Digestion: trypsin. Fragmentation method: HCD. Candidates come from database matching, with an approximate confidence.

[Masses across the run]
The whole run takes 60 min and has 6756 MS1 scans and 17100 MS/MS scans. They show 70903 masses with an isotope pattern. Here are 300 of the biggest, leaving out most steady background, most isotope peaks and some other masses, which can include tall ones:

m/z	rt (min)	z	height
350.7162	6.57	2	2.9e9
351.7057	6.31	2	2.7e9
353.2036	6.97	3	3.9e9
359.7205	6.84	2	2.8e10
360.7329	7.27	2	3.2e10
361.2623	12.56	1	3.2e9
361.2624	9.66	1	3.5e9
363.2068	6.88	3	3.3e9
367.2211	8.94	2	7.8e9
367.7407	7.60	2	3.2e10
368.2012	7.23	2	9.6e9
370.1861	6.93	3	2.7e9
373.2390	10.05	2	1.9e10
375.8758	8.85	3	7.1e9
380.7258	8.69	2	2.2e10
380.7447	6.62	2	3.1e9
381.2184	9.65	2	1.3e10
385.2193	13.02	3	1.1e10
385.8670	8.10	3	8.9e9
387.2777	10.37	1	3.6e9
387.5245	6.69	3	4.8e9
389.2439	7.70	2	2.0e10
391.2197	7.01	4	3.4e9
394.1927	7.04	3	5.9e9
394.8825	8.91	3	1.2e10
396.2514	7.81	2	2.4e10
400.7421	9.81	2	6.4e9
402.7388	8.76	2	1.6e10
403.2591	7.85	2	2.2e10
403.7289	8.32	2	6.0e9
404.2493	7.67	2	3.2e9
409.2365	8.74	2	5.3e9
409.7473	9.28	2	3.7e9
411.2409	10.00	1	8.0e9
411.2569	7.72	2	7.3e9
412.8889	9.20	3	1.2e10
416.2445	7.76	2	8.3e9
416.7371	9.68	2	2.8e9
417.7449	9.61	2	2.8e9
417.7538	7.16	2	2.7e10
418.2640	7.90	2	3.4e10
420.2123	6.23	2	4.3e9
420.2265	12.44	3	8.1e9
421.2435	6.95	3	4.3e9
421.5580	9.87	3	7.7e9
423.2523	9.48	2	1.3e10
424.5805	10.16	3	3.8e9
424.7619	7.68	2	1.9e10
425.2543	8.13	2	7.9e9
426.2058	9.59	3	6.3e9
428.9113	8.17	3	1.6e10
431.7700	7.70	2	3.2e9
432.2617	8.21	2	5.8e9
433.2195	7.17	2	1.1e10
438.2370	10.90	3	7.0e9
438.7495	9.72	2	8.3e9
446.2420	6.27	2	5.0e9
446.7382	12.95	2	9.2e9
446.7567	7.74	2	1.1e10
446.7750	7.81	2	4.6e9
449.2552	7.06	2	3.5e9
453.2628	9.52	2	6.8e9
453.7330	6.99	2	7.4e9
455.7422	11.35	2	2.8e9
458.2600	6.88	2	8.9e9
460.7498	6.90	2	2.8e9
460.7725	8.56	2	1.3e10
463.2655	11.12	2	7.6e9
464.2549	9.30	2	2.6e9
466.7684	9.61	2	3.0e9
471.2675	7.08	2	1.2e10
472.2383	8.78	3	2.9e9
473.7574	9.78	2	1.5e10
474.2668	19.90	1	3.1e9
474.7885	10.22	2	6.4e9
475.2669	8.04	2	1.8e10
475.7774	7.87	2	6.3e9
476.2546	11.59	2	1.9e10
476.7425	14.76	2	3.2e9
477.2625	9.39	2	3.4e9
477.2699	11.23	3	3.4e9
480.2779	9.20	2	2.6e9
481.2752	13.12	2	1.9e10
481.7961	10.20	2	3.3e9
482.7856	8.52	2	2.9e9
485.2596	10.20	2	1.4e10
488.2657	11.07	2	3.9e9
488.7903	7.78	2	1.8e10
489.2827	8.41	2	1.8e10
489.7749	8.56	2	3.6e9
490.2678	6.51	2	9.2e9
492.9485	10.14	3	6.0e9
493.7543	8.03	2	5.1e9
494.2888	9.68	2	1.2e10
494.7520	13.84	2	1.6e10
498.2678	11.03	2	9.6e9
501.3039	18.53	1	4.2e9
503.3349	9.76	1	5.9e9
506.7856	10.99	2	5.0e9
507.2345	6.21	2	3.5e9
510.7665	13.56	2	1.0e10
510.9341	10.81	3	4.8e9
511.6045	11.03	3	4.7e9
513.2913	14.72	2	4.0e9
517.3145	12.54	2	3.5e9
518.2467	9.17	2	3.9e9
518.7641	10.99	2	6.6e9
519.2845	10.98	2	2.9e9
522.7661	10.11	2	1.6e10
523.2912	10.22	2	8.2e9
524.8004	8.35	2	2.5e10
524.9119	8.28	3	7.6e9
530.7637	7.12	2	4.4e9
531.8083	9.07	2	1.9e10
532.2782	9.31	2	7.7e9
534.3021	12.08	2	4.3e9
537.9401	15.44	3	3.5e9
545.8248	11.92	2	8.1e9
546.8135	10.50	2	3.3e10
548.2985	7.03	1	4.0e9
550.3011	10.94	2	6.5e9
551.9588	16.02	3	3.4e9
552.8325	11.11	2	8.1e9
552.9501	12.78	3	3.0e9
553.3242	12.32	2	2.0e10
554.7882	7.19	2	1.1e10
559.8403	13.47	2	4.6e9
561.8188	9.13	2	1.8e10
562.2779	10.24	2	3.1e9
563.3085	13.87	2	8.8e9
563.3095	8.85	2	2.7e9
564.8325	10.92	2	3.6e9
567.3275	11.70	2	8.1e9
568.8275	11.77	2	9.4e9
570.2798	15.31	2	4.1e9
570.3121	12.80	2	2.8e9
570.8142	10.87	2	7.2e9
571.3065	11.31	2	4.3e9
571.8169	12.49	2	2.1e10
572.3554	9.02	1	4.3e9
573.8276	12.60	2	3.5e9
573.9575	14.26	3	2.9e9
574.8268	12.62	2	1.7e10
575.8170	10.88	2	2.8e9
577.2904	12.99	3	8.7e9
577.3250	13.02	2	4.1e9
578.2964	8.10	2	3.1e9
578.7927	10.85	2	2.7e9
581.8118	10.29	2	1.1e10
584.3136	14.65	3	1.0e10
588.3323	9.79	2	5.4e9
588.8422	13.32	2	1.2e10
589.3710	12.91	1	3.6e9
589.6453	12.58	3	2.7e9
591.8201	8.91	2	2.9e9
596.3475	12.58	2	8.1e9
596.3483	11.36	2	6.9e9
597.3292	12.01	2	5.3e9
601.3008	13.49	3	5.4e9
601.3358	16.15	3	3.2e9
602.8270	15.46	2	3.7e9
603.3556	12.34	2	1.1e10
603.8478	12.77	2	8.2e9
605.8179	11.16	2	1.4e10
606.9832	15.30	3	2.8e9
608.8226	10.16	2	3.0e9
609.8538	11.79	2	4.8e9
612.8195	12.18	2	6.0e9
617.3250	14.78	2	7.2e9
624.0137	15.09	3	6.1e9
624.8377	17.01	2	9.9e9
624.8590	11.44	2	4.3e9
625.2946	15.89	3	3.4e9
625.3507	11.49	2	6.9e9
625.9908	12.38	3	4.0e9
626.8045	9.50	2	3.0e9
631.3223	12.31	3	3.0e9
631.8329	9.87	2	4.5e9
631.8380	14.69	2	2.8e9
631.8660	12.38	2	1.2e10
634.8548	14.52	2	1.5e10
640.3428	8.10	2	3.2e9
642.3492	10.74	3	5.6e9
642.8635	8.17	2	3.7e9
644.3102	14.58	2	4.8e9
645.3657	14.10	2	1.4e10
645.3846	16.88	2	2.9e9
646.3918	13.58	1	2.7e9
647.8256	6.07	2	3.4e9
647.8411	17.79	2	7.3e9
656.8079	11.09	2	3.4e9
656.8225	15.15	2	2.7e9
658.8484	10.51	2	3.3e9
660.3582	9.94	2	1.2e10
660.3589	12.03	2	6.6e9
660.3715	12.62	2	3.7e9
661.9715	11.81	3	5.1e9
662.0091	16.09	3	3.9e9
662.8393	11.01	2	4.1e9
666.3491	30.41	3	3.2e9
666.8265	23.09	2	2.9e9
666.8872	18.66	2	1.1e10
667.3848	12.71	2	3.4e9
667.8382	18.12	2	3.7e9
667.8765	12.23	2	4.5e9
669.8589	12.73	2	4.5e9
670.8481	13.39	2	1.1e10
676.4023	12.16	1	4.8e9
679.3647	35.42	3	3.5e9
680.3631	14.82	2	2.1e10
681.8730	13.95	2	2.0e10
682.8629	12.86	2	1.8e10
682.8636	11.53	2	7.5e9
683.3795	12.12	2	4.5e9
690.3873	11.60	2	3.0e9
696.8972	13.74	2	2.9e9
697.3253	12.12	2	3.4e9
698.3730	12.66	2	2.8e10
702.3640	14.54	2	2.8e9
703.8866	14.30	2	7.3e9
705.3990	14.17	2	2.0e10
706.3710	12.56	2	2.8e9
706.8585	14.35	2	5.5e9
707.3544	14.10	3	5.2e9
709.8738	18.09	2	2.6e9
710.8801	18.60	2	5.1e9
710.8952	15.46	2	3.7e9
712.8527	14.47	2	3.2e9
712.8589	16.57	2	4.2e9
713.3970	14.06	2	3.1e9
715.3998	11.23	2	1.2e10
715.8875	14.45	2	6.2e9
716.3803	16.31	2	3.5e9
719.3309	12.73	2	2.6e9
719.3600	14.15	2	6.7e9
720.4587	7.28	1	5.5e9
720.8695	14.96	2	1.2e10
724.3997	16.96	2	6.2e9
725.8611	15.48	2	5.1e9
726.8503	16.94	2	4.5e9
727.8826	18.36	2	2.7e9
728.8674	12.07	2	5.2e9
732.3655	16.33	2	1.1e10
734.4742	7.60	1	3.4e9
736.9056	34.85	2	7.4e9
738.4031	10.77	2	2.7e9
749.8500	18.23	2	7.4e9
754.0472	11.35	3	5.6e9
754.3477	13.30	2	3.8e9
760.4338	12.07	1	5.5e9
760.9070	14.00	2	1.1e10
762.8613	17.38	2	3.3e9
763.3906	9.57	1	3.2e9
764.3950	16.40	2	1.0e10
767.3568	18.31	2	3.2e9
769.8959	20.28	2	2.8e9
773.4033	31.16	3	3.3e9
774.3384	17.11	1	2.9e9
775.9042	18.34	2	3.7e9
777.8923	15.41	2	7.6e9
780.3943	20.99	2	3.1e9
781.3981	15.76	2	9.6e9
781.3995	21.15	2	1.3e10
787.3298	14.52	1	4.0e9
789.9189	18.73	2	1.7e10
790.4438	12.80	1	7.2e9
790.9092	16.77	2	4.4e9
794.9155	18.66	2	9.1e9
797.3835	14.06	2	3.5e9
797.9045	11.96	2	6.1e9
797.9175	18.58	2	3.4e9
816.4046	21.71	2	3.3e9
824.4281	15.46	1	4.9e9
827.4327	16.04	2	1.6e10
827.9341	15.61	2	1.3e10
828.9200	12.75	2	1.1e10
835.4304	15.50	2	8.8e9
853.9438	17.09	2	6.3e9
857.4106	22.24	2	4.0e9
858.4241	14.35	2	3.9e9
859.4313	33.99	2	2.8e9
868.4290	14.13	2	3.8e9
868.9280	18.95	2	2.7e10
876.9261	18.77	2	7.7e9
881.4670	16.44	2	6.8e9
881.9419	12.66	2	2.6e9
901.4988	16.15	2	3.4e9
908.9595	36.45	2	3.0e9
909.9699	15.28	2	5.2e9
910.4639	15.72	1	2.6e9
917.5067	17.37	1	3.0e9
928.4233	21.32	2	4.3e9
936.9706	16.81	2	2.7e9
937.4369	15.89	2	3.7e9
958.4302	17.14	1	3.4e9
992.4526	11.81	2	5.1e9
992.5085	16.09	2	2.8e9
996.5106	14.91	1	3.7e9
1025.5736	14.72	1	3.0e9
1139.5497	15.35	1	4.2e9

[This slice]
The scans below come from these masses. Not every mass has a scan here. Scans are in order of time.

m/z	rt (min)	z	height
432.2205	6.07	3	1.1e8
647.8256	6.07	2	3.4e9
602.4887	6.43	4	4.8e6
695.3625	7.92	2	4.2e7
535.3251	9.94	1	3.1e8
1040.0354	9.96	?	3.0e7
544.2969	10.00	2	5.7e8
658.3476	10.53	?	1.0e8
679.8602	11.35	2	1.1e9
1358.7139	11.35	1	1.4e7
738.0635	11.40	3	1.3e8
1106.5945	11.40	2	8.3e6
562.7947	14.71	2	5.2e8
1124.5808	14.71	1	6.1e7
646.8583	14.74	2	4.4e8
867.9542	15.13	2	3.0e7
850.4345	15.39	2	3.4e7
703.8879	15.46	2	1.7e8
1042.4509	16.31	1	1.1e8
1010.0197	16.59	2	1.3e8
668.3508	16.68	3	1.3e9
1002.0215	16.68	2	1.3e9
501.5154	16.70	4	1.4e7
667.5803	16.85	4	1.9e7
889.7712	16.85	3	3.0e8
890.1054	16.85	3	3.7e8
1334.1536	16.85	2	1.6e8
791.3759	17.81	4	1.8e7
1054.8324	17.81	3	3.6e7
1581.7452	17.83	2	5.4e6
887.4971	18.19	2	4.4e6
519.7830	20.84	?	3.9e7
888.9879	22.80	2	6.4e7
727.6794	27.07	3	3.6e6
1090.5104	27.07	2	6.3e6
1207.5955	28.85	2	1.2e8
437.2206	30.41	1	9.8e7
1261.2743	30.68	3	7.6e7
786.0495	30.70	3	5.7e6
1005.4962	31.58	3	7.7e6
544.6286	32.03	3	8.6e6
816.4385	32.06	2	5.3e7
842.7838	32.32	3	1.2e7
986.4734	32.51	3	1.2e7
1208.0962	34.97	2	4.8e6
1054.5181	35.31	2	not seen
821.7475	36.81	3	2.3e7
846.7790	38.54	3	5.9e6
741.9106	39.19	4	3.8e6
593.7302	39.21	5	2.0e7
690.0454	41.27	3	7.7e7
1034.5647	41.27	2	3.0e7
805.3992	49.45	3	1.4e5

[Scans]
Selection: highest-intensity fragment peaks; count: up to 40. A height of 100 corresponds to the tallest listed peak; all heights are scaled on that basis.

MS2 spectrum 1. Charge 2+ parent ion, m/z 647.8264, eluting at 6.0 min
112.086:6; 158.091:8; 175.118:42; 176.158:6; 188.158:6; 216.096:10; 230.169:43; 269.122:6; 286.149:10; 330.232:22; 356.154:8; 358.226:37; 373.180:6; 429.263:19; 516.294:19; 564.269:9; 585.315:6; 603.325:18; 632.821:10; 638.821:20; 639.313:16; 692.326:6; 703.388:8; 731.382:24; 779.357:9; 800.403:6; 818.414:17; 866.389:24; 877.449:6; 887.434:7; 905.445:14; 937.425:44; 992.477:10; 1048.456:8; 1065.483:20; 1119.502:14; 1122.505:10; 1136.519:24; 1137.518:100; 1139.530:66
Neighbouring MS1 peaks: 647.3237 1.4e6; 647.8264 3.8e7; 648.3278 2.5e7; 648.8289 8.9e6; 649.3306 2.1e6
Fragment assignments:
937.425  y9
230.169  intact tag
175.118  y1
358.226  b1
866.389  y8
731.382  b5
330.232  a1
638.821  prec-18^2
429.263  b2
516.294  b3
603.325  b4
818.414  b6
639.313  prec-17^2
905.445  b7
992.477  b8
216.096  SQ internal
286.149  y2-17
779.357  y7
564.269  y5
703.388  a5
158.091  y1-17
887.434  b7-18
112.086  imm. R-17
692.326  y6
373.180  y3-17
877.449  a7
585.315  b4-18
800.403  b6-18
ID: (+229.16)-QASSQSSSQR, very strong

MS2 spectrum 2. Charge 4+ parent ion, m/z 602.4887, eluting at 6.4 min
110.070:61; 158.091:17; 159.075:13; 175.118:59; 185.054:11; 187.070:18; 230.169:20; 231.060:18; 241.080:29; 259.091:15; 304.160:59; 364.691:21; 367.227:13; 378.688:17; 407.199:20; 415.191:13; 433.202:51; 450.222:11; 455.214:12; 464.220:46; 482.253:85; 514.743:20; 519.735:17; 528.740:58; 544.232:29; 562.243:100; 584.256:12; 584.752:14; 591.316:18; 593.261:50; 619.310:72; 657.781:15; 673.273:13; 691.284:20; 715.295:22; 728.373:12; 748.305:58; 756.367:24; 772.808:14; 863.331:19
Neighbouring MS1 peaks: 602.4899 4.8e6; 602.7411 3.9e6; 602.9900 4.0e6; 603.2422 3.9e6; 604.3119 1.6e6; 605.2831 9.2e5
Fragment assignments:
562.243  y4
482.253  b2
619.310  b3
110.070  imm. H
175.118  y1
304.160  y2
528.740  b7^2
748.305  y6
433.202  y3
593.261  b8^2
464.220  b6^2
544.232  y4-18
241.080  EE-18 internal
756.367  b4
715.295  b10^2
691.284  y5
230.169  intact tag
407.199  b5^2
863.331  y7
591.316  a3
187.070  GE internal
231.060  DD internal
378.688  b4^2
519.735  b7-18^2
158.091  y1-17
259.091  EE internal
657.781  b9^2
584.752  b8-17^2
772.808  b11^2
367.227  b1
673.273  y5-18
159.075  GE-28 internal
415.191  y3-18
455.214  b6-18^2
584.256  b8-18^2
728.373  a4
ID: (+229.16)-HDHHGNEEEDDDGEEEER, very strong

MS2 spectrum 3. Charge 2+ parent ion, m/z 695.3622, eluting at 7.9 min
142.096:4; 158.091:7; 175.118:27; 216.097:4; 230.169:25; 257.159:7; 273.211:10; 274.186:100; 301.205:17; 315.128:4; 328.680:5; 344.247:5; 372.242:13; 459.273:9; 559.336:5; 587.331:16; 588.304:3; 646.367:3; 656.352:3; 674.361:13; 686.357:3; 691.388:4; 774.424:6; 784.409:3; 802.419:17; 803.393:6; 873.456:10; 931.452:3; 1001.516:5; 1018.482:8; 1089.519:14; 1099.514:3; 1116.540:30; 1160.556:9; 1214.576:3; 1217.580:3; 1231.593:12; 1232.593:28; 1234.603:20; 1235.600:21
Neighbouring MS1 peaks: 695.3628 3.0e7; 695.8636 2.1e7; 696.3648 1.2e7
Fragment assignments:
274.186  y2
1116.540  b9
175.118  y1
230.169  intact tag
301.205  b1
802.419  b6
587.331  b4
1089.519  y10
372.242  b2
674.361  b5
273.211  a1
873.456  b7
459.273  b3
1018.482  y9
158.091  y1-17
257.159  y2-17
774.424  a6
803.393  y7
559.336  a4
1001.516  b8
344.247  a2
216.097  SQ internal
315.128  AQD internal
1099.514  b9-17
784.409  b6-18
656.352  b5-18
588.304  y5
686.357  prec-18^2
931.452  y8
646.367  a5
ID: (+229.16)-AASQSQAQDVR, very strong

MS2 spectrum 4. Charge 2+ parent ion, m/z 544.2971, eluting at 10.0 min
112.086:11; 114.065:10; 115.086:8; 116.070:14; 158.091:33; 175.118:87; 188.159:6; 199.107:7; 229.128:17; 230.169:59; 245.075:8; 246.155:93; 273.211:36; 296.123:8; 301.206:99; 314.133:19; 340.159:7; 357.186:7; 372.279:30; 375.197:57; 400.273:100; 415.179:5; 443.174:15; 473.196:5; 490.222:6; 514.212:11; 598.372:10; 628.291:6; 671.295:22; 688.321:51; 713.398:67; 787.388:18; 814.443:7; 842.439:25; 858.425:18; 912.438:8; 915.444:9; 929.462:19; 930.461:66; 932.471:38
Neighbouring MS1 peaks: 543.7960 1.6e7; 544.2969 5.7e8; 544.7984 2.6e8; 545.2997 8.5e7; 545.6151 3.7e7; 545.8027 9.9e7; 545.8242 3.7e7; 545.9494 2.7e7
Fragment assignments:
400.273  b2
301.206  b1
246.155  y2
175.118  y1
713.398  b5
230.169  intact tag
375.197  y3
688.321  y6
273.211  a1
158.091  y1-17
372.279  a2
842.439  b6
671.295  y6-17
314.133  PTD internal
787.388  y7
229.128  y2-17
443.174  PTDE internal
112.086  imm. R-17
514.212  PTDEA internal
598.372  b4
245.075  DE internal
296.123  PTD-18 internal
199.107  PT internal
814.443  a6
357.186  y3-18
490.222  y4
473.196  y4-17
ID: (+229.16)-AVPTDEAR, very strong

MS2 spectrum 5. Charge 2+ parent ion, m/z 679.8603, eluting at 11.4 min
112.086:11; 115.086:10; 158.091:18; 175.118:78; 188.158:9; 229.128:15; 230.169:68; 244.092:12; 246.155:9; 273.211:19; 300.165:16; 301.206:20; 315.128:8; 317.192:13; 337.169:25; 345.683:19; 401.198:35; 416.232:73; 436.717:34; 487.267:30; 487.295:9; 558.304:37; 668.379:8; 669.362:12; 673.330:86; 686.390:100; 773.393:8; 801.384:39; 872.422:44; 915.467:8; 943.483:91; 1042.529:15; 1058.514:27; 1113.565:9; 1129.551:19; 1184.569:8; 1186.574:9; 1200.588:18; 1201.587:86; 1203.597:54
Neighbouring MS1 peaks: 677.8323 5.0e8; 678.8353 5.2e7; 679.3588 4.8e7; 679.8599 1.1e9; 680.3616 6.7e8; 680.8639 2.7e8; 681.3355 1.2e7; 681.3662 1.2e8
Fragment assignments:
686.390  y7
943.483  y10
673.330  b5
175.118  y1
416.232  b2
230.169  intact tag
872.422  b7
801.384  b6
558.304  b4
487.267  b3
1058.514  y11
301.206  b1
273.211  a1
158.091  y1-17
300.165  y3-17
229.128  y2-17
1042.529  b9
317.192  y3
244.092  DQ internal
669.362  y7-17
112.086  imm. R-17
246.155  y2
487.295  y5
1113.565  b10
315.128  ADQ internal
773.393  a6
ID: (+229.16)-ADAADQAAVAAR, very strong

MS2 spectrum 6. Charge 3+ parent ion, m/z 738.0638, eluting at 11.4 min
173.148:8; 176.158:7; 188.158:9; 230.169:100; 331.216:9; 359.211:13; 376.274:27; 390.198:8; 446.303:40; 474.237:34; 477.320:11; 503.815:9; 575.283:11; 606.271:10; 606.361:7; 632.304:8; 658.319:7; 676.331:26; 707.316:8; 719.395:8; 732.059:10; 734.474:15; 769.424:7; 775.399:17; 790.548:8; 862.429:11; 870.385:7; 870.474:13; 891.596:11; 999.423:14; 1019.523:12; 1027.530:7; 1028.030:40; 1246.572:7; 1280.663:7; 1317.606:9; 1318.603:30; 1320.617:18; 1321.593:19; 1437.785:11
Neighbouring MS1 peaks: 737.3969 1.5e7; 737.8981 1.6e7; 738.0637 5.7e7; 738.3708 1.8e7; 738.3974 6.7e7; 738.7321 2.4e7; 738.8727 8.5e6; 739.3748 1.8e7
Fragment assignments:
230.169  intact tag
446.303  y4^2
474.237  b2
376.274  y1
676.331  b4
1321.593  b10
775.399  b5
359.211  b1
575.283  b3
862.429  b6
891.596  y4
1437.785  y9
732.059  prec-18^3
331.216  a1
503.815  y5^2
719.395  y9^2
790.548  y3
658.319  b4-18
ID: (+229.16)-EDTTVSSQEDTGK(+229.16)K(+229.16), very strong

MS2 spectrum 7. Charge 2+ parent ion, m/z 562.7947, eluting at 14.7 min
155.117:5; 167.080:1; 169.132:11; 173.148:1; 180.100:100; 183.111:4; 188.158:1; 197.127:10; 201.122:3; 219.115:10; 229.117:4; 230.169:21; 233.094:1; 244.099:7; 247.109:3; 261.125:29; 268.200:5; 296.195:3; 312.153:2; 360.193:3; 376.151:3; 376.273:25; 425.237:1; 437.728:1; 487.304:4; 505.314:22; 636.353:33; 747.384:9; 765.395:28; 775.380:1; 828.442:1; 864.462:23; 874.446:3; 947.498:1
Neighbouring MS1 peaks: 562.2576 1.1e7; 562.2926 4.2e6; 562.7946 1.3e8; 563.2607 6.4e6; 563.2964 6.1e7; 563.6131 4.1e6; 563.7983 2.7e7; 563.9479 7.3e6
Fragment assignments:
636.353  y3
261.125  b2
765.395  y4
376.273  y1
864.462  y5
505.314  y2
230.169  intact tag
197.127  b2-64
219.115  M(+15.99)V-28 internal
747.384  y4-18
229.117  VE internal
487.304  y2-18
247.109  M(+15.99)V internal
360.193  b3
376.151  M(+15.99)VE internal
201.122  VE-28 internal
296.195  b3-64
947.498  y6-64
425.237  b4-64
ID: LM(+15.99)VEMEK(+229.16), very strong

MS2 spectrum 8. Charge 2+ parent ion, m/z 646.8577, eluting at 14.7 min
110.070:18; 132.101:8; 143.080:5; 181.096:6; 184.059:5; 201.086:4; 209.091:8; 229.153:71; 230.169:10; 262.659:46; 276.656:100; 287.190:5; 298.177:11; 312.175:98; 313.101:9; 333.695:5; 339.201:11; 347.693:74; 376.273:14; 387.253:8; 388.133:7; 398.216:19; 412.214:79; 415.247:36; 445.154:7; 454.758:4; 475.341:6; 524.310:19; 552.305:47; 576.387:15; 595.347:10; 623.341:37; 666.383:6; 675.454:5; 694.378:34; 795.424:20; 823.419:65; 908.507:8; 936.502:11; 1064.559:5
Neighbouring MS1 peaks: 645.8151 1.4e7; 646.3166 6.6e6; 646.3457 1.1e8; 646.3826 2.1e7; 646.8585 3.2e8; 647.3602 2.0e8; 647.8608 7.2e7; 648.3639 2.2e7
Fragment assignments:
412.214  b6^2
347.693  b5^2
229.153  y2
823.419  b6
552.305  b3
623.341  b4
415.247  b2
694.378  b5
795.424  a6
398.216  b2-17
524.310  a3
110.070  imm. H
936.502  b7
339.201  y3-18
595.347  a4
230.169  intact tag
387.253  a2
132.101  y1
908.507  a7
666.383  a5
1064.559  b8
287.190  b1
143.080  AA internal
201.086  AE internal
ID: (+229.16)-GQHAAEIQPL, very strong

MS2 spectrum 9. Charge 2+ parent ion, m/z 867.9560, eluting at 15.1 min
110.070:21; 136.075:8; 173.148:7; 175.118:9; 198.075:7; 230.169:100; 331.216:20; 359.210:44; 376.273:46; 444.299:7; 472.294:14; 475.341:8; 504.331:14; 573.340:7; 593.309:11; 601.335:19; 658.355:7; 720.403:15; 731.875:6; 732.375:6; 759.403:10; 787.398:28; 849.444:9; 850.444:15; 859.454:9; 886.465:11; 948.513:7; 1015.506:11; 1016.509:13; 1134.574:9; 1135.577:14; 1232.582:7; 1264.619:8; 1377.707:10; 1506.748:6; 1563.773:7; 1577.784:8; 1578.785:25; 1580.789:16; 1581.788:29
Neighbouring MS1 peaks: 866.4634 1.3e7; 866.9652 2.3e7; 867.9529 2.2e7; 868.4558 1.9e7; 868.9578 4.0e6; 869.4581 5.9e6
Fragment assignments:
230.169  intact tag
376.273  y1
359.210  b1
787.398  b5
331.216  a1
601.335  b3
720.403  y4
472.294  b2
504.331  y2
1016.509  b7 13C
1015.506  b7
886.465  b6
759.403  a5
849.444  y5
1134.574  y8
658.355  b4
948.513  y6
444.299  a2
573.340  a3
ID: (+229.16)-ELEGEVESEQK(+229.16), very strong

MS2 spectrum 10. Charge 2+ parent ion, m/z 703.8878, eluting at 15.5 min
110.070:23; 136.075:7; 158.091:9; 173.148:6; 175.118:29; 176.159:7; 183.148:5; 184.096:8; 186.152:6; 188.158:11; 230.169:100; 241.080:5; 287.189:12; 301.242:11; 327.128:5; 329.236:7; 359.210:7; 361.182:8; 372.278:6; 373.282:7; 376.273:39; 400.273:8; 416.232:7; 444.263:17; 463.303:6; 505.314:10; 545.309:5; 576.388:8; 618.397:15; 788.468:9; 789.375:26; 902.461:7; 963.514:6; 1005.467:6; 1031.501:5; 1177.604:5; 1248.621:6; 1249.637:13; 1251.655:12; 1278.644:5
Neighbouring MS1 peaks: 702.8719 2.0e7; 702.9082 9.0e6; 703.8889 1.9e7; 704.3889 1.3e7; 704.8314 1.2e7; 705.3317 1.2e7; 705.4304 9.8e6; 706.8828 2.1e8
Fragment assignments:
230.169  intact tag
376.273  y1
789.375  b5
444.263  b2
618.397  y3
301.242  a1
505.314  y2
329.236  b1
902.461  b6
963.514  y6
1031.501  b7
545.309  b3
ID: (+229.16)-VDTEDIEK(+229.16), very strong

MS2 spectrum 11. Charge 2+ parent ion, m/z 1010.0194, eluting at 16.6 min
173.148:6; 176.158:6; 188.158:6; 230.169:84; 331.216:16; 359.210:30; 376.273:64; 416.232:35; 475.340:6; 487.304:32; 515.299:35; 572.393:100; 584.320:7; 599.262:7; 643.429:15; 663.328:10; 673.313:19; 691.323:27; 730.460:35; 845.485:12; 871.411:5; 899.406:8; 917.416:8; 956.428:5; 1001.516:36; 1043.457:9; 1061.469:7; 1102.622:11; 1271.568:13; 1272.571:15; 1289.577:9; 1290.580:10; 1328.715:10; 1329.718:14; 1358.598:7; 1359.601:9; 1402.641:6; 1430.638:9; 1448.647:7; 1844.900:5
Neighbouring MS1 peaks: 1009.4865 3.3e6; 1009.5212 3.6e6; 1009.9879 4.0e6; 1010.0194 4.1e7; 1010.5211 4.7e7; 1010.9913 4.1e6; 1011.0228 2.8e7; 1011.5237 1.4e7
Fragment assignments:
572.393  y3
230.169  intact tag
376.273  y1
416.232  b2
730.460  y5
515.299  b3
487.304  a3
359.210  b1
331.216  a1
1272.571  b10-18 13C
643.429  y4
1271.568  b10-18
845.485  y6
1102.622  y9
1290.580  b10 13C
1289.577  b10
1043.457  b8-18
1359.601  b11-18 13C
899.406  b6-18
917.416  b6
1358.598  b11-18
1061.469  b8
475.340  y2
956.428  b7-18
ID: (+229.16)-EGVC(+57.02)P(+15.99)EGSIDSAPVK(+229.16), very weak

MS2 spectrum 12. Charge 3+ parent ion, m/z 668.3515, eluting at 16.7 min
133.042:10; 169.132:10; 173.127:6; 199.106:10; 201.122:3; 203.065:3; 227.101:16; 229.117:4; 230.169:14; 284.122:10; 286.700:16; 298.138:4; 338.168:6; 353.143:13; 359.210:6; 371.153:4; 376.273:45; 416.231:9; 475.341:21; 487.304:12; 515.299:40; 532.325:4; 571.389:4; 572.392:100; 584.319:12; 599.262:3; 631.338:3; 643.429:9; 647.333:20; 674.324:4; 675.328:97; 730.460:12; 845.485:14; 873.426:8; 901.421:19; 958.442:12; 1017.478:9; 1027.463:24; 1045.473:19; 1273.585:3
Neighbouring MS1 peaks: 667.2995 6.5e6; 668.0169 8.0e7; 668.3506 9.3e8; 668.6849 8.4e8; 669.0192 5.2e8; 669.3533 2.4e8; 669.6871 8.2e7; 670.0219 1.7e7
Fragment assignments:
572.392  y3
675.328  b4
376.273  y1
515.299  b3
1027.463  b8-18
475.341  y2
647.333  a4
901.421  b6
1045.473  b8
286.700  y3^2
227.101  PE internal
230.169  intact tag
845.485  y6
958.442  b7
487.304  a3
730.460  y5
284.122  PEG internal
199.106  PE-28 internal
133.042  imm. C(cam)
1017.478  a8
416.231  b2
643.429  y4
873.426  a6
173.127  SI-28 internal
359.210  b1
229.117  ID internal
371.153  PEGS internal
1273.585  b10
201.122  SI internal
599.262  PEGSID internal
203.065  DS internal
ID: (+229.16)-EGVC(+57.02)PEGSIDSAPVK(+229.16), very strong

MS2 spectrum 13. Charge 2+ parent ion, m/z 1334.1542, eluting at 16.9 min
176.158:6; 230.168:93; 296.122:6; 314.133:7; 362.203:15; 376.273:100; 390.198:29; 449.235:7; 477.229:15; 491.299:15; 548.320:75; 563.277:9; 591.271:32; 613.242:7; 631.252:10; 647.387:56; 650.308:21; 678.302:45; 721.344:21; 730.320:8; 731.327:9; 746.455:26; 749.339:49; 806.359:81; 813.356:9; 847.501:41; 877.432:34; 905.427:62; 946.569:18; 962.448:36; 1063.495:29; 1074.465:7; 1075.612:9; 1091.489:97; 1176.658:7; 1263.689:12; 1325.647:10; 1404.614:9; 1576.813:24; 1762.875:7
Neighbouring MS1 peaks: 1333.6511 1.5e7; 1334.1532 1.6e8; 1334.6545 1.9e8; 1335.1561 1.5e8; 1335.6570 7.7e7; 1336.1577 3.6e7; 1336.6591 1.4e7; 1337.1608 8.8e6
Fragment assignments:
376.273  y1
1091.489  b9
230.168  intact tag
806.359  b6
548.320  y3
905.427  b7
647.387  y4
749.339  b5
678.302  b4
847.501  y6
962.448  b8
877.432  a7
591.271  b3
1063.495  a9
390.198  b1
746.455  y5
1576.813  y13
650.308  a4
721.344  a5
946.569  y7
477.229  b2
362.203  a1
491.299  y2
1263.689  y10
631.252  PSESTE internal
1325.647  prec-17^2
563.277  a3
1075.612  y8
1404.614  b12
731.327  b5-18
1762.875  y15
1074.465  b9-17
314.133  EPS internal
1176.658  y9
449.235  a2
296.122  EPS-18 internal
ID: (+229.16)-C(+57.02)SNSAGVGEPSESTEVTVVGDK(+229.16), very strong

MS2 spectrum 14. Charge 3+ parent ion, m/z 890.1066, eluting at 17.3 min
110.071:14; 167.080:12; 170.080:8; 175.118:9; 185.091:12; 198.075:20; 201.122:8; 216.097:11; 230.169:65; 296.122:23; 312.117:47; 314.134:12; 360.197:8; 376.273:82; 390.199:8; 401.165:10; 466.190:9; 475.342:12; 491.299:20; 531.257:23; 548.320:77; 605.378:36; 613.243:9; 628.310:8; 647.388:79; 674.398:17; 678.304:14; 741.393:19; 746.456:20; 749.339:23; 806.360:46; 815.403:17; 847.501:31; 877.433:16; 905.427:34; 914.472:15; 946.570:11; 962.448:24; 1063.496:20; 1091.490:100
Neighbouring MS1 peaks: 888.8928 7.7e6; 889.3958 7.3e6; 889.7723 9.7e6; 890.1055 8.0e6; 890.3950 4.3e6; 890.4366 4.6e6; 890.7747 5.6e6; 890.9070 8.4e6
Fragment assignments:
1091.490  b9
376.273  y1
647.388  y4
548.320  y3
230.169  intact tag
806.360  b6
905.427  b7
847.501  y6
962.448  b8
749.339  b5
296.122  EPS-18 internal
746.456  y5
491.299  y2
1063.496  a9
877.433  a7
678.304  b4
314.134  EPS internal
167.080  PS-18 internal
185.091  PS internal
216.097  SAG internal
946.570  y7
401.165  PSES internal
201.122  VT internal
390.199  b1
ID: (+229.16)-C(+57.02)SNSAGVGEPSESTEVTVVGDK(+229.16) at M+1, very strong

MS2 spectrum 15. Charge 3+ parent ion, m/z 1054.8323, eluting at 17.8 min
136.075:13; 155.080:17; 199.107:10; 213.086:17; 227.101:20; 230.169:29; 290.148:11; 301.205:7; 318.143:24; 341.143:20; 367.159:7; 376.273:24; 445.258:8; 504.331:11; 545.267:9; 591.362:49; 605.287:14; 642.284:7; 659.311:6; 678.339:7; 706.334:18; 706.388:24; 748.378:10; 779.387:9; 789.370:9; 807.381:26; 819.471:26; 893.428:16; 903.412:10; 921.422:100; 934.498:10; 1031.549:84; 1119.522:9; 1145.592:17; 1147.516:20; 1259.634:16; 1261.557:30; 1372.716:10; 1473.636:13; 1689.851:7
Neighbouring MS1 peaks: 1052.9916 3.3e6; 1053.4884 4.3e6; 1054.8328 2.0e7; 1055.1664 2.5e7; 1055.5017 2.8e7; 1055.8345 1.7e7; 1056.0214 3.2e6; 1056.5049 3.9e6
Fragment assignments:
921.422  b7
1031.549  y7
591.362  y3
1261.557  b10
230.169  intact tag
807.381  b6
819.471  y5
376.273  y1
706.388  y4
318.143  PGY internal
341.143  NPE internal
1147.516  b9
227.101  PE internal
706.334  b5
213.086  PD internal
155.080  PG internal
1145.592  y8
1259.634  y9
893.428  a7
605.287  b4
1473.636  b12
136.075  imm. Y
504.331  y2
199.107  PE-28 internal
1372.716  y10
934.498  y6
903.412  b7-18
789.370  b6-18
1119.522  a9
779.387  a6
545.267  PGYLN internal
445.258  b3
367.159  PDPG internal
678.339  a5
1689.851  y13
301.205  b1
659.311  PGYLNN internal
ID: (+229.16)-AGSC(+57.02)TTNPENPDPGYLNNPDLDSQK(+229.16), very strong

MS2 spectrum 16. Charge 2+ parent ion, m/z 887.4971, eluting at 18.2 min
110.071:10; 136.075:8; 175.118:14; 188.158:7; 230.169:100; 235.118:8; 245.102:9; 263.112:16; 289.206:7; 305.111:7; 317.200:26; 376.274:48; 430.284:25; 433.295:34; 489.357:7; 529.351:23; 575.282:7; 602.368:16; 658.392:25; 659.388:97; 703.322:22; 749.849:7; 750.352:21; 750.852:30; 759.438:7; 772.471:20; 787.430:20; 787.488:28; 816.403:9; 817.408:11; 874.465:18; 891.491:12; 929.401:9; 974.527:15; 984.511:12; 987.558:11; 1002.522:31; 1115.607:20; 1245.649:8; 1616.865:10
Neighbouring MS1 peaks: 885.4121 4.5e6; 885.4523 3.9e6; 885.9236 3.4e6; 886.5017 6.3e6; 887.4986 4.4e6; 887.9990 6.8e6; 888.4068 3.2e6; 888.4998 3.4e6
Fragment assignments:
230.169  intact tag
659.388  y4
376.274  y1
433.295  y2
1002.522  b7
317.200  b1
430.284  b2
658.392  b4
529.351  b3
787.430  b5
1115.607  b8
772.471  y5
874.465  b6
974.527  a7
984.511  b7-18
987.558  y7
1245.649  y9
289.206  a1
759.438  a5
ID: (+229.16)-SLVEESQLPEGK(+229.16), very strong

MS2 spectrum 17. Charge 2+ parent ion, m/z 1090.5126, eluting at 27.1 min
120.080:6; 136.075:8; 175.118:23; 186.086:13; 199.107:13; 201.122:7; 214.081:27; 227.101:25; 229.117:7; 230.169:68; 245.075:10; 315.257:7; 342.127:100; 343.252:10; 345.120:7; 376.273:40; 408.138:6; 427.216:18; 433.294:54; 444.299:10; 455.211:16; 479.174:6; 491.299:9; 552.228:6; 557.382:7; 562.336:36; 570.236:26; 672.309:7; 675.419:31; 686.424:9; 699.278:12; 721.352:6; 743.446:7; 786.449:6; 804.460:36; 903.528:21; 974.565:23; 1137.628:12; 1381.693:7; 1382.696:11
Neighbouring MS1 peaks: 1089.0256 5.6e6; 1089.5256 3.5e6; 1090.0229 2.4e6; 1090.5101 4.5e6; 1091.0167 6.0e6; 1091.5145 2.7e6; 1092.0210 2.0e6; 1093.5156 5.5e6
Fragment assignments:
230.169  intact tag
376.273  y1
343.252  b1
444.299  b2
491.299  y2
686.424  b4
315.257  a1
743.446  b5
557.382  b3
721.352  y4
ID: (+229.16)-LTLEGLEEDDDDDDK(+229.16), moderate

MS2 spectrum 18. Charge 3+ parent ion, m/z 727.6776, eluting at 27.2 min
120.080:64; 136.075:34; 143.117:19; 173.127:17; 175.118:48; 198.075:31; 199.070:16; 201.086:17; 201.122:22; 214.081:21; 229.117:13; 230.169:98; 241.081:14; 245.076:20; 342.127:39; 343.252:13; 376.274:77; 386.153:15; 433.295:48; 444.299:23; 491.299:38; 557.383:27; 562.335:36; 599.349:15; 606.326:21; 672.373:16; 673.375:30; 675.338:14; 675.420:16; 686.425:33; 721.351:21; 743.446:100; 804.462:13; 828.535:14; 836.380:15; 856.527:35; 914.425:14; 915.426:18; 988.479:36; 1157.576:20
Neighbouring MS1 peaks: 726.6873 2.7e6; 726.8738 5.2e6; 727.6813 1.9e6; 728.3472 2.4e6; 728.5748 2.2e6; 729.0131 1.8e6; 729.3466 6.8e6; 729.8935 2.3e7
Fragment assignments:
743.446  b5
230.169  intact tag
376.274  y1
491.299  y2
856.527  b6
686.425  b4
557.383  b3
444.299  b2
721.351  y4
606.326  y3
836.380  y5
828.535  a6
343.252  b1
ID: (+229.16)-LTLEGLEEDDDDDDK(+229.16) at M+1, strong

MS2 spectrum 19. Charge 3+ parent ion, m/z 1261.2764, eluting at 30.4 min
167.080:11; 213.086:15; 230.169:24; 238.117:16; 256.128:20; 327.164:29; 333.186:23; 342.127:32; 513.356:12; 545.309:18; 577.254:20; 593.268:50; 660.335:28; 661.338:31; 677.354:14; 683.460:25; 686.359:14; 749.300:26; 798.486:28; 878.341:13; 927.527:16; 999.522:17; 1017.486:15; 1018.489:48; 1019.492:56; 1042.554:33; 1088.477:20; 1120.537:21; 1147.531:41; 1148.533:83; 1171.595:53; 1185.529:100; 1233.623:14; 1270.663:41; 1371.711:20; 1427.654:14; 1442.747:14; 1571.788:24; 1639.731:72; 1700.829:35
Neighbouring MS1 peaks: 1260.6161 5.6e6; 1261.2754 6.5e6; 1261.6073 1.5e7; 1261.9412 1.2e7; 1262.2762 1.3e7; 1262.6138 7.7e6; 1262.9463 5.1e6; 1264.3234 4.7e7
Fragment assignments:
230.169  intact tag
1371.711  y10
677.354  y10-18^2
686.359  b4
ID: (+229.16)-LDNNTELSFFAN(+0.98)ALEEVC(+57.02)IETIEAGFM(+15.99)TK(+229.16), very weak / (+229.16)-LDNNTELSFFANALEEVC(+57.02)IETIEAGFM(+15.99)TK(+229.16) at M+1, very weak / (+229.16)-RK(+229.16)LESGDSGGAGAGGEGAEEENGGEQEAAPPRPR at M+1, very weak

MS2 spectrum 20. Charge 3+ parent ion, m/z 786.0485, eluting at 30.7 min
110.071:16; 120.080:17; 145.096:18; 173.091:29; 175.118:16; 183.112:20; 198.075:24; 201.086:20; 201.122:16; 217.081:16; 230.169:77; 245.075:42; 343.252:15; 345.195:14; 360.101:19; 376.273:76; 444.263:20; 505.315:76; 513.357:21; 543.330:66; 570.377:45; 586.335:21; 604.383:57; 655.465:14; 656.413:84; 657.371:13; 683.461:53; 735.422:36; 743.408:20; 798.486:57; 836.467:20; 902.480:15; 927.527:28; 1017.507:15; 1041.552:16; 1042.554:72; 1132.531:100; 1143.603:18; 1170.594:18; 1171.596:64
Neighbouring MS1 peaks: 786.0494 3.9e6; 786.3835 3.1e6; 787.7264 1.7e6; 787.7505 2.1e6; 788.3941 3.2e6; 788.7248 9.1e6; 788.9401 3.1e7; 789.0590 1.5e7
Fragment assignments:
1132.531  b8
656.413  b4
230.169  intact tag
376.273  y1
505.315  y2
543.330  b3
604.383  y3
735.422  y4
444.263  b2
836.467  y5
902.480  b6
1017.507  b7
345.195  b1
ID: (+229.16)-DVVLMDDDVEC(+57.02)TMVEK(+229.16), very strong

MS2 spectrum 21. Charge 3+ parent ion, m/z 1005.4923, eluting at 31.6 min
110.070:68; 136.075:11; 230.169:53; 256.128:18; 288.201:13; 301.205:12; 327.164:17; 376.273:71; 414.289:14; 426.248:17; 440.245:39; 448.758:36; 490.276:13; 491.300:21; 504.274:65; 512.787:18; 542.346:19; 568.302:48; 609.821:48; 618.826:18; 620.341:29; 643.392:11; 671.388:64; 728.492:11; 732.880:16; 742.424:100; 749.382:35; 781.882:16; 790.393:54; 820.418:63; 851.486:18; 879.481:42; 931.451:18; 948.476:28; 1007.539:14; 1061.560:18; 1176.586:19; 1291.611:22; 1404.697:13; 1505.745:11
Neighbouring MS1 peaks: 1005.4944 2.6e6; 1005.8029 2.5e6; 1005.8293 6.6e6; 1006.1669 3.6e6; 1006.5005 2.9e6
Fragment assignments:
742.424  b5
110.070  imm. H
504.274  b7^2
671.388  b4
790.393  b12^2
230.169  intact tag
609.821  b9-18^2
568.302  b8^2
879.481  b6
440.245  b6^2
542.346  b3
931.451  y14-18^2
618.826  b9^2
851.486  a6
732.880  b11^2
781.882  b12-17^2
1007.539  b7
414.289  b2
301.205  b1
643.392  a4
ID: (+229.16)-ALQEAHQQTLDDLQMEEDK(+229.16)VNT, strong

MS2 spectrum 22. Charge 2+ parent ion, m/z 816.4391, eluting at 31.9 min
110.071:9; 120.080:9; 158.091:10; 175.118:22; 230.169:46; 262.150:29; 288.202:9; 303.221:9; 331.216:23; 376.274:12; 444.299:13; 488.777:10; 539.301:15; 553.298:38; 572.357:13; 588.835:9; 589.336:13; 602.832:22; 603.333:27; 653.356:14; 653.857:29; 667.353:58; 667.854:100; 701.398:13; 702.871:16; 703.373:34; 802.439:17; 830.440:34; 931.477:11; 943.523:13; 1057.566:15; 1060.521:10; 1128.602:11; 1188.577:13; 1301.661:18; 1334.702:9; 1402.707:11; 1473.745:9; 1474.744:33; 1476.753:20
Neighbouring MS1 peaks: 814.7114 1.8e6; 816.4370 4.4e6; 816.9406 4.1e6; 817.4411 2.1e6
Fragment assignments:
230.169  intact tag
830.440  b5
262.150  y2
331.216  b1
175.118  y1
1301.661  y11
802.439  y7
1057.566  b7
701.398  b4
1188.577  y10
943.523  b6
444.299  b2
572.357  b3
1128.602  b8
931.477  y8
1060.521  y9
158.091  y1-17
303.221  a1
ID: (+229.16)-TLQEEINALESR, very strong

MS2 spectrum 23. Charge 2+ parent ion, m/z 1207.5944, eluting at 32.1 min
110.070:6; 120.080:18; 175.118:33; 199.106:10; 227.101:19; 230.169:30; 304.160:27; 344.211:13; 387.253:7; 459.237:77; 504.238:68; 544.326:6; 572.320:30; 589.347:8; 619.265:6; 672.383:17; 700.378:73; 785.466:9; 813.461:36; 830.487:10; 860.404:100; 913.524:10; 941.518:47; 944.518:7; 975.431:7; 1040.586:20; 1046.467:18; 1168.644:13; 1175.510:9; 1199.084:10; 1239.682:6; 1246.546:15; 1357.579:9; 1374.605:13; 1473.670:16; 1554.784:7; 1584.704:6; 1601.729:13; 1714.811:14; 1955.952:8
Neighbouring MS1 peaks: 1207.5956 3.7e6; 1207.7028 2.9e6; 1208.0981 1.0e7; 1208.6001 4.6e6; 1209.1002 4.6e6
Fragment assignments:
860.404  y8
459.237  b2
700.378  b4
504.238  y4
941.518  b6
813.461  b5
175.118  y1
572.320  b3
230.169  intact tag
304.160  y2
1040.586  b7
1046.467  y10
672.383  a4
1473.670  y14
1246.546  y12
1714.811  y16
344.211  b1
1168.644  b8
1601.729  y15
1374.605  y13
1199.084  prec-17^2
913.524  a6
785.466  a5
1357.579  y13-17
1175.510  y11
1955.952  y18
975.431  y9
1554.784  b12
1584.704  y15-17
619.265  y5
1239.682  b9
544.326  a3
ID: (+229.16)-NDLQLQVQAEADGLADAEER, very strong

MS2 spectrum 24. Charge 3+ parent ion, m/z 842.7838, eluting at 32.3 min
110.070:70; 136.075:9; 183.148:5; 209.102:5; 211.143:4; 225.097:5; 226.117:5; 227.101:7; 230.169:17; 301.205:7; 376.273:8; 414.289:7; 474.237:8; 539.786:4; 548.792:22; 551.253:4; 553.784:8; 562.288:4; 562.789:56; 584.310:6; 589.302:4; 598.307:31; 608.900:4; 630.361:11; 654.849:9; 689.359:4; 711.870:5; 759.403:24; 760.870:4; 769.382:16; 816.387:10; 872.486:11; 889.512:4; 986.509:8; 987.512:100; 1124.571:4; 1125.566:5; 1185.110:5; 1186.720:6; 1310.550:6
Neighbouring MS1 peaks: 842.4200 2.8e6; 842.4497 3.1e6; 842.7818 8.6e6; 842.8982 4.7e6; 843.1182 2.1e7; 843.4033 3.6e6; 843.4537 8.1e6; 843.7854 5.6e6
Fragment assignments:
230.169  intact tag
816.387  b5
136.075  imm. Y
474.237  b2
376.273  y1
1310.550  b9
608.900  y6^2
ID: (+229.16)-EDVQDYSEDLQEIK(+229.16)K(+229.16), strong

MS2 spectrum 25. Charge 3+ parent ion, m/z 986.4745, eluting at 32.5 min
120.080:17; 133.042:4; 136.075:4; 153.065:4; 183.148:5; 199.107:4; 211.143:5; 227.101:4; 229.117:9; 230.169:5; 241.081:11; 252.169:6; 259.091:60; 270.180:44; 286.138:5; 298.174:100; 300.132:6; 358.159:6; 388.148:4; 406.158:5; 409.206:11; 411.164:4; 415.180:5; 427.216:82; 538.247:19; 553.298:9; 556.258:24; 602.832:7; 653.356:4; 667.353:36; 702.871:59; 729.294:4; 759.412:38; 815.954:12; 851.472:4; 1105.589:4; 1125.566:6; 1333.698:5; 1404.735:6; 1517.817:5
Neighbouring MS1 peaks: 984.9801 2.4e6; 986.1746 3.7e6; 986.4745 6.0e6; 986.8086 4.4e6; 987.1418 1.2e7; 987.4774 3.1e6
Fragment assignments:
702.871  b8^2
759.412  b9^2
667.353  b7^2
815.954  b10^2
409.206  y3
553.298  b5^2
602.832  b6^2
358.159  EEV internal
1404.735  b8
1333.698  b7
230.169  intact tag
1517.817  b9
851.472  b11^2
136.075  imm. Y
1105.589  b5
133.042  imm. C(cam)
ID: (+229.16)-MK(+229.16)EEEVEALLAGQEDSNGC(+57.02)INY, strong

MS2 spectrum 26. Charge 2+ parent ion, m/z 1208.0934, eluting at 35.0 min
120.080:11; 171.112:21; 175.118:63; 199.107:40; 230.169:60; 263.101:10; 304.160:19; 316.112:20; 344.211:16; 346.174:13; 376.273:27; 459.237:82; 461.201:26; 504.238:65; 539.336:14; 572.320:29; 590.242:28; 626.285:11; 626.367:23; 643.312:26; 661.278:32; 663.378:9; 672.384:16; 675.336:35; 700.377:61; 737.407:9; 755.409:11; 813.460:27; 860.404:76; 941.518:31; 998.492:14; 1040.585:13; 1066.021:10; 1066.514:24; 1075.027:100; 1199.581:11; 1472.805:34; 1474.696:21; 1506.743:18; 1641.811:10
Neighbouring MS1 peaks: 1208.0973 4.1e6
Fragment assignments:
459.237  b2
860.404  y8
504.238  y4
175.118  y1
700.377  b4
230.169  intact tag
941.518  b6
572.320  b3
813.460  b5
171.112  GL internal
316.112  EAD internal
304.160  y2
344.211  b1
672.384  a4
1040.585  b7
ID: (+229.16)-NDLQLQVQAEADGLADAEER at M+1, strong

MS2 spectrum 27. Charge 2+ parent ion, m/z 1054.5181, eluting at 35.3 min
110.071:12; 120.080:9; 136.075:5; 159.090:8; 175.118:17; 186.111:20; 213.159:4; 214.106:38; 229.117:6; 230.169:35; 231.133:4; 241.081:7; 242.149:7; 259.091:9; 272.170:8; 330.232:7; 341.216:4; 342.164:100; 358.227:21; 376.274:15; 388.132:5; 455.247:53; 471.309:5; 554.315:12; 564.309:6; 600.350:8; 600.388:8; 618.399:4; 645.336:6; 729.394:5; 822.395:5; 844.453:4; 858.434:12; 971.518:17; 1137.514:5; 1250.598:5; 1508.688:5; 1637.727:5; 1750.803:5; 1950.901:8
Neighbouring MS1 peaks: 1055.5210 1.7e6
Fragment assignments:
230.169  intact tag
358.227  b1
175.118  y1
971.518  b6
858.434  b5
120.080  imm. F
600.350  b3
159.090  imm. W
330.232  a1
564.309  y4
1637.727  y12
388.132  EEE internal
1750.803  y13
822.395  y6
471.309  b2
729.394  b4
1508.688  y11
1250.598  y9
1137.514  y8
ID: (+229.16)-QIEEELWEEEFIER, very strong

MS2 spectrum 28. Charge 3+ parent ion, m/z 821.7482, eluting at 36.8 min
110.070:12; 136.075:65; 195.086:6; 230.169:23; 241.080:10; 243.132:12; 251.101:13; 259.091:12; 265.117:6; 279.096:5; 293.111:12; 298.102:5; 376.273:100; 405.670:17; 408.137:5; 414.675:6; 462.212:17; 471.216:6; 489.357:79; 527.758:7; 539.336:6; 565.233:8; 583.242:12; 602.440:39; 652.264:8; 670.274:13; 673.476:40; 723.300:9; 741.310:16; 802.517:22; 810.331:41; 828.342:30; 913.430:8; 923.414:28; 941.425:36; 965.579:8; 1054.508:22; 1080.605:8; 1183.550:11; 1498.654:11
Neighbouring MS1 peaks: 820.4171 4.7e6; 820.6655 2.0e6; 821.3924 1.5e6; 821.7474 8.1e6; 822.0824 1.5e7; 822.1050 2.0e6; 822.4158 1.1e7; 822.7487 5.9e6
Fragment assignments:
376.273  y1
489.357  y2
136.075  imm. Y
810.331  b9-18
673.476  y4
602.440  y3
941.425  b10
828.342  b9
923.414  b10-18
230.169  intact tag
1054.508  b11
802.517  y5
405.670  b9-18^2
462.212  b10-18^2
741.310  b8
251.101  DY-28 internal
670.274  b7
259.091  EE internal
583.242  b6
293.111  YE internal
243.132  LE internal
110.070  imm. H
1183.550  b12
1498.654  b15
241.080  EE-18 internal
723.300  b8-18
965.579  y6
1080.605  y7
565.233  b6-18
652.264  b7-18
913.430  a10
527.758  b11^2
414.675  b9^2
265.117  YE-28 internal
195.086  b2
471.216  b10^2
408.137  DYE internal
279.096  DY internal
ID: HGETSASASLLEEADYEALIK(+229.16), very strong

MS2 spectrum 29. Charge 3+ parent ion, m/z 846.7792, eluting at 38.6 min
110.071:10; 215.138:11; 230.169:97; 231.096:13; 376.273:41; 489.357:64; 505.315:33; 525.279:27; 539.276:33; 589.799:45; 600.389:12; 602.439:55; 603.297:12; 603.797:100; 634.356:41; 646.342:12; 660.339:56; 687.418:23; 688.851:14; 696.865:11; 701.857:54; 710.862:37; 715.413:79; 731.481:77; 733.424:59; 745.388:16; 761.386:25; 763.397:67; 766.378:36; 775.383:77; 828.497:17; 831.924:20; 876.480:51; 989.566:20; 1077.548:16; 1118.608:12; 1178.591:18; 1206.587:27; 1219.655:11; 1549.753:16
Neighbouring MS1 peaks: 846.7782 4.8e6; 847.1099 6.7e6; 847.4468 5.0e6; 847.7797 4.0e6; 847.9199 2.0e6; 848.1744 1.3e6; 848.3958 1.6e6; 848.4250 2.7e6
Fragment assignments:
603.797  b8^2
230.169  intact tag
775.383  b11^2
763.397  y4
660.339  b9^2
701.857  b10-18^2
876.480  y5
634.356  y3
376.273  y1
710.862  b10^2
766.378  b11-18^2
505.315  y2
539.276  b7^2
1206.587  b8
989.566  y6
831.924  b12^2
1178.591  a8
1077.548  b7
745.388  y4-18
1549.753  b11
231.096  ET internal
1118.608  y7
1219.655  y8
215.138  LT internal
ID: (+229.16)-RFEETGQELTELLEEEK(+229.16), very strong

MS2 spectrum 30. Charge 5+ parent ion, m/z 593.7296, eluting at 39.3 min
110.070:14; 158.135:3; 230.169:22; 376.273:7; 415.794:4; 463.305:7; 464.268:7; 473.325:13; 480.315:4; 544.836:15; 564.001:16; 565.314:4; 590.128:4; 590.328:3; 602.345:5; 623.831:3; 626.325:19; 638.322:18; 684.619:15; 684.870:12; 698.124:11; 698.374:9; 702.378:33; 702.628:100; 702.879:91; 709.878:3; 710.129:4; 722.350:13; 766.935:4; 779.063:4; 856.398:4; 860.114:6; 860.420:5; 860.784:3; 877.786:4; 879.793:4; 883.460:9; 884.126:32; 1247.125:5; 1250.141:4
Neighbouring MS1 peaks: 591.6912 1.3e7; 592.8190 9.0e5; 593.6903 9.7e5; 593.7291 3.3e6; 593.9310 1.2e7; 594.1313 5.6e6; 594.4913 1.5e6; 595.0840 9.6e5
Fragment assignments:
230.169  intact tag
626.325  b10^3
638.322  b7^2
564.001  y8^3
544.836  y5^2
473.325  y2
376.273  y1
602.345  y6^2
415.794  y3^2
480.315  y4^2
590.128  prec-18^5
590.328  prec-17^5
ID: (+229.16)-GEK(+229.16)EEEDK(+229.16)EDEEK(+229.16)PK(+229.16), very strong

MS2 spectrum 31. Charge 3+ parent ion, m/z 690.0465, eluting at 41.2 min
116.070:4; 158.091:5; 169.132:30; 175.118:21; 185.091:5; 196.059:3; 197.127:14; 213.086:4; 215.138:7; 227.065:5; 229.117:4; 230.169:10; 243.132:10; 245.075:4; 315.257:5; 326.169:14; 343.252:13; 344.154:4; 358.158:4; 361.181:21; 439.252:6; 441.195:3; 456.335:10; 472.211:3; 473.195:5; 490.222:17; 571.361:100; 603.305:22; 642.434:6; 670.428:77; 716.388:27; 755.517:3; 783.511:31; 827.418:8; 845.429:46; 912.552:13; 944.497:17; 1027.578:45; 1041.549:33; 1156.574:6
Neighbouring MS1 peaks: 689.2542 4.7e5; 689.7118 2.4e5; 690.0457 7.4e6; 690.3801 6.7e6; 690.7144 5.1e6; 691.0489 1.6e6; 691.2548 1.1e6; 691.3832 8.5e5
Fragment assignments:
571.361  b3
670.428  b4
845.429  y7
1027.578  b7
1041.549  y9
783.511  b5
169.132  PV-28 internal
716.388  y6
603.305  y5
361.181  y3
175.118  y1
944.497  y8
490.222  y4
197.127  PV internal
326.169  PVE internal
912.552  b6
343.252  b1
243.132  LE internal
230.169  intact tag
456.335  b2
827.418  y7-18
215.138  LE-28 internal
439.252  PVEL internal
642.434  a4
1156.574  y10
315.257  a1
185.091  DP-28 internal
158.091  y1-17
227.065  ED-18 internal
473.195  y4-17
358.158  LED internal
344.154  y3-17
213.086  DP internal
245.075  ED internal
229.117  LD internal
755.517  a5
472.211  y4-18
441.195  EDPV internal
ID: (+229.16)-LLDVLEDPVELIEGER, very strong

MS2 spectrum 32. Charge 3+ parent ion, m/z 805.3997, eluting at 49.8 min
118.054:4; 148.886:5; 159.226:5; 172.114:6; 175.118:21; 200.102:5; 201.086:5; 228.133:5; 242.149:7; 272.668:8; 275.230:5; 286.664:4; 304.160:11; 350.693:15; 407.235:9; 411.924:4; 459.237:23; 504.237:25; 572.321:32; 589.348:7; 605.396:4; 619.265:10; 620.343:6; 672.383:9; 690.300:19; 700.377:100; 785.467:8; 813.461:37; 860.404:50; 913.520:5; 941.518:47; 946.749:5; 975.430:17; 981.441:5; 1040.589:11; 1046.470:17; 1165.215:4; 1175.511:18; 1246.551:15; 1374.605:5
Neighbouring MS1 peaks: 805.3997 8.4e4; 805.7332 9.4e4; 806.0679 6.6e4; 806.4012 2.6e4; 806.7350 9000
Same neutral mass as scan 23, at another charge, but 18 min later. Shared peaks include that scan's y4, y5, y8, y9, y10, y11, y12 and y13.
Fragment assignments:
700.377  b4
860.404  y8
941.518  b6
813.461  b5
572.321  b3
504.237  y4
459.237  b2
175.118  y1
690.300  y6
1175.511  y11
975.430  y9
1046.470  y10
1246.551  y12
1040.589  b7
304.160  y2
619.265  y5
672.383  a4
785.467  a5
242.149  LQ internal
201.086  AE internal
913.520  a6
1374.605  y13
228.133  QV internal
200.102  QA internal
ID: (+229.16)-NDLQLQVQAEADGLADAEER, very strong

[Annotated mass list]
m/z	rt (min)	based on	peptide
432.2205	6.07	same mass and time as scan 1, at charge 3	(+229.16)-QASSQSSSQR
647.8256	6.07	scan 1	(+229.16)-QASSQSSSQR
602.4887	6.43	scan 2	(+229.16)-HDHHGNEEEDDDGEEEER
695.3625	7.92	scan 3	(+229.16)-AASQSQAQDVR
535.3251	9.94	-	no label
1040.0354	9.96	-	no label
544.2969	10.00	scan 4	(+229.16)-AVPTDEAR
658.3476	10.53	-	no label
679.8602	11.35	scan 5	(+229.16)-ADAADQAAVAAR
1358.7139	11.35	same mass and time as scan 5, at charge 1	(+229.16)-ADAADQAAVAAR
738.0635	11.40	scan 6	(+229.16)-EDTTVSSQEDTGK(+229.16)K(+229.16)
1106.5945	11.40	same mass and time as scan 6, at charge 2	(+229.16)-EDTTVSSQEDTGK(+229.16)K(+229.16)
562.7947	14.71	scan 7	LM(+15.99)VEMEK(+229.16)
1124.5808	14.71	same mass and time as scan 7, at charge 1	LM(+15.99)VEMEK(+229.16)
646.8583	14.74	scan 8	(+229.16)-GQHAAEIQPL
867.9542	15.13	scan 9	(+229.16)-ELEGEVESEQK(+229.16)
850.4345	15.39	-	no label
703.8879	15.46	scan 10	(+229.16)-VDTEDIEK(+229.16)
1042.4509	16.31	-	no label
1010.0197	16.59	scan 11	(+229.16)-EGVC(+57.02)P(+15.99)EGSIDSAPVK(+229.16) (only a guess)
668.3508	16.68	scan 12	(+229.16)-EGVC(+57.02)PEGSIDSAPVK(+229.16)
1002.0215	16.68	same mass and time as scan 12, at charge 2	(+229.16)-EGVC(+57.02)PEGSIDSAPVK(+229.16)
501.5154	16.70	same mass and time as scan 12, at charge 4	(+229.16)-EGVC(+57.02)PEGSIDSAPVK(+229.16)
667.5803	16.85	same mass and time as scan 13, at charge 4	(+229.16)-C(+57.02)SNSAGVGEPSESTEVTVVGDK(+229.16)
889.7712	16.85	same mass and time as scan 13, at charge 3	(+229.16)-C(+57.02)SNSAGVGEPSESTEVTVVGDK(+229.16)
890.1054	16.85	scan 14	(+229.16)-C(+57.02)SNSAGVGEPSESTEVTVVGDK(+229.16) at M+1
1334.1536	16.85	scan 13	(+229.16)-C(+57.02)SNSAGVGEPSESTEVTVVGDK(+229.16)
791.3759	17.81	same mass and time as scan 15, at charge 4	(+229.16)-AGSC(+57.02)TTNPENPDPGYLNNPDLDSQK(+229.16)
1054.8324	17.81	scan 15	(+229.16)-AGSC(+57.02)TTNPENPDPGYLNNPDLDSQK(+229.16)
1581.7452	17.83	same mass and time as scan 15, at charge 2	(+229.16)-AGSC(+57.02)TTNPENPDPGYLNNPDLDSQK(+229.16)
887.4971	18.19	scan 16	(+229.16)-SLVEESQLPEGK(+229.16)
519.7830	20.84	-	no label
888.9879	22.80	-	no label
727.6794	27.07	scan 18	(+229.16)-LTLEGLEEDDDDDDK(+229.16) at M+1
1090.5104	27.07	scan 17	(+229.16)-LTLEGLEEDDDDDDK(+229.16) (uncertain)
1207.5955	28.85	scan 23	(+229.16)-NDLQLQVQAEADGLADAEER
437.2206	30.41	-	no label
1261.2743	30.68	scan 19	(+229.16)-LDNNTELSFFAN(+0.98)ALEEVC(+57.02)IETIEAGFM(+15.99)TK(+229.16) (only a guess)
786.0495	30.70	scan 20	(+229.16)-DVVLMDDDVEC(+57.02)TMVEK(+229.16)
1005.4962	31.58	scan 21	(+229.16)-ALQEAHQQTLDDLQMEEDK(+229.16)VNT
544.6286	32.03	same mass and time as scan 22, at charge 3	(+229.16)-TLQEEINALESR
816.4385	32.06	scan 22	(+229.16)-TLQEEINALESR
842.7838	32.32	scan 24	(+229.16)-EDVQDYSEDLQEIK(+229.16)K(+229.16)
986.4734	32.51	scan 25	(+229.16)-MK(+229.16)EEEVEALLAGQEDSNGC(+57.02)INY
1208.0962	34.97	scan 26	(+229.16)-NDLQLQVQAEADGLADAEER at M+1
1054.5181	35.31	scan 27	(+229.16)-QIEEELWEEEFIER
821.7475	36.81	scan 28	HGETSASASLLEEADYEALIK(+229.16)
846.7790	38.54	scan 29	(+229.16)-RFEETGQELTELLEEEK(+229.16)
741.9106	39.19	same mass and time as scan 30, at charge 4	(+229.16)-GEK(+229.16)EEEDK(+229.16)EDEEK(+229.16)PK(+229.16)
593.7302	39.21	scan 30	(+229.16)-GEK(+229.16)EEEDK(+229.16)EDEEK(+229.16)PK(+229.16)
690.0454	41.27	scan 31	(+229.16)-LLDVLEDPVELIEGER
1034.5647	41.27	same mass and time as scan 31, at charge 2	(+229.16)-LLDVLEDPVELIEGER
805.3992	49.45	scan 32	(+229.16)-NDLQLQVQAEADGLADAEER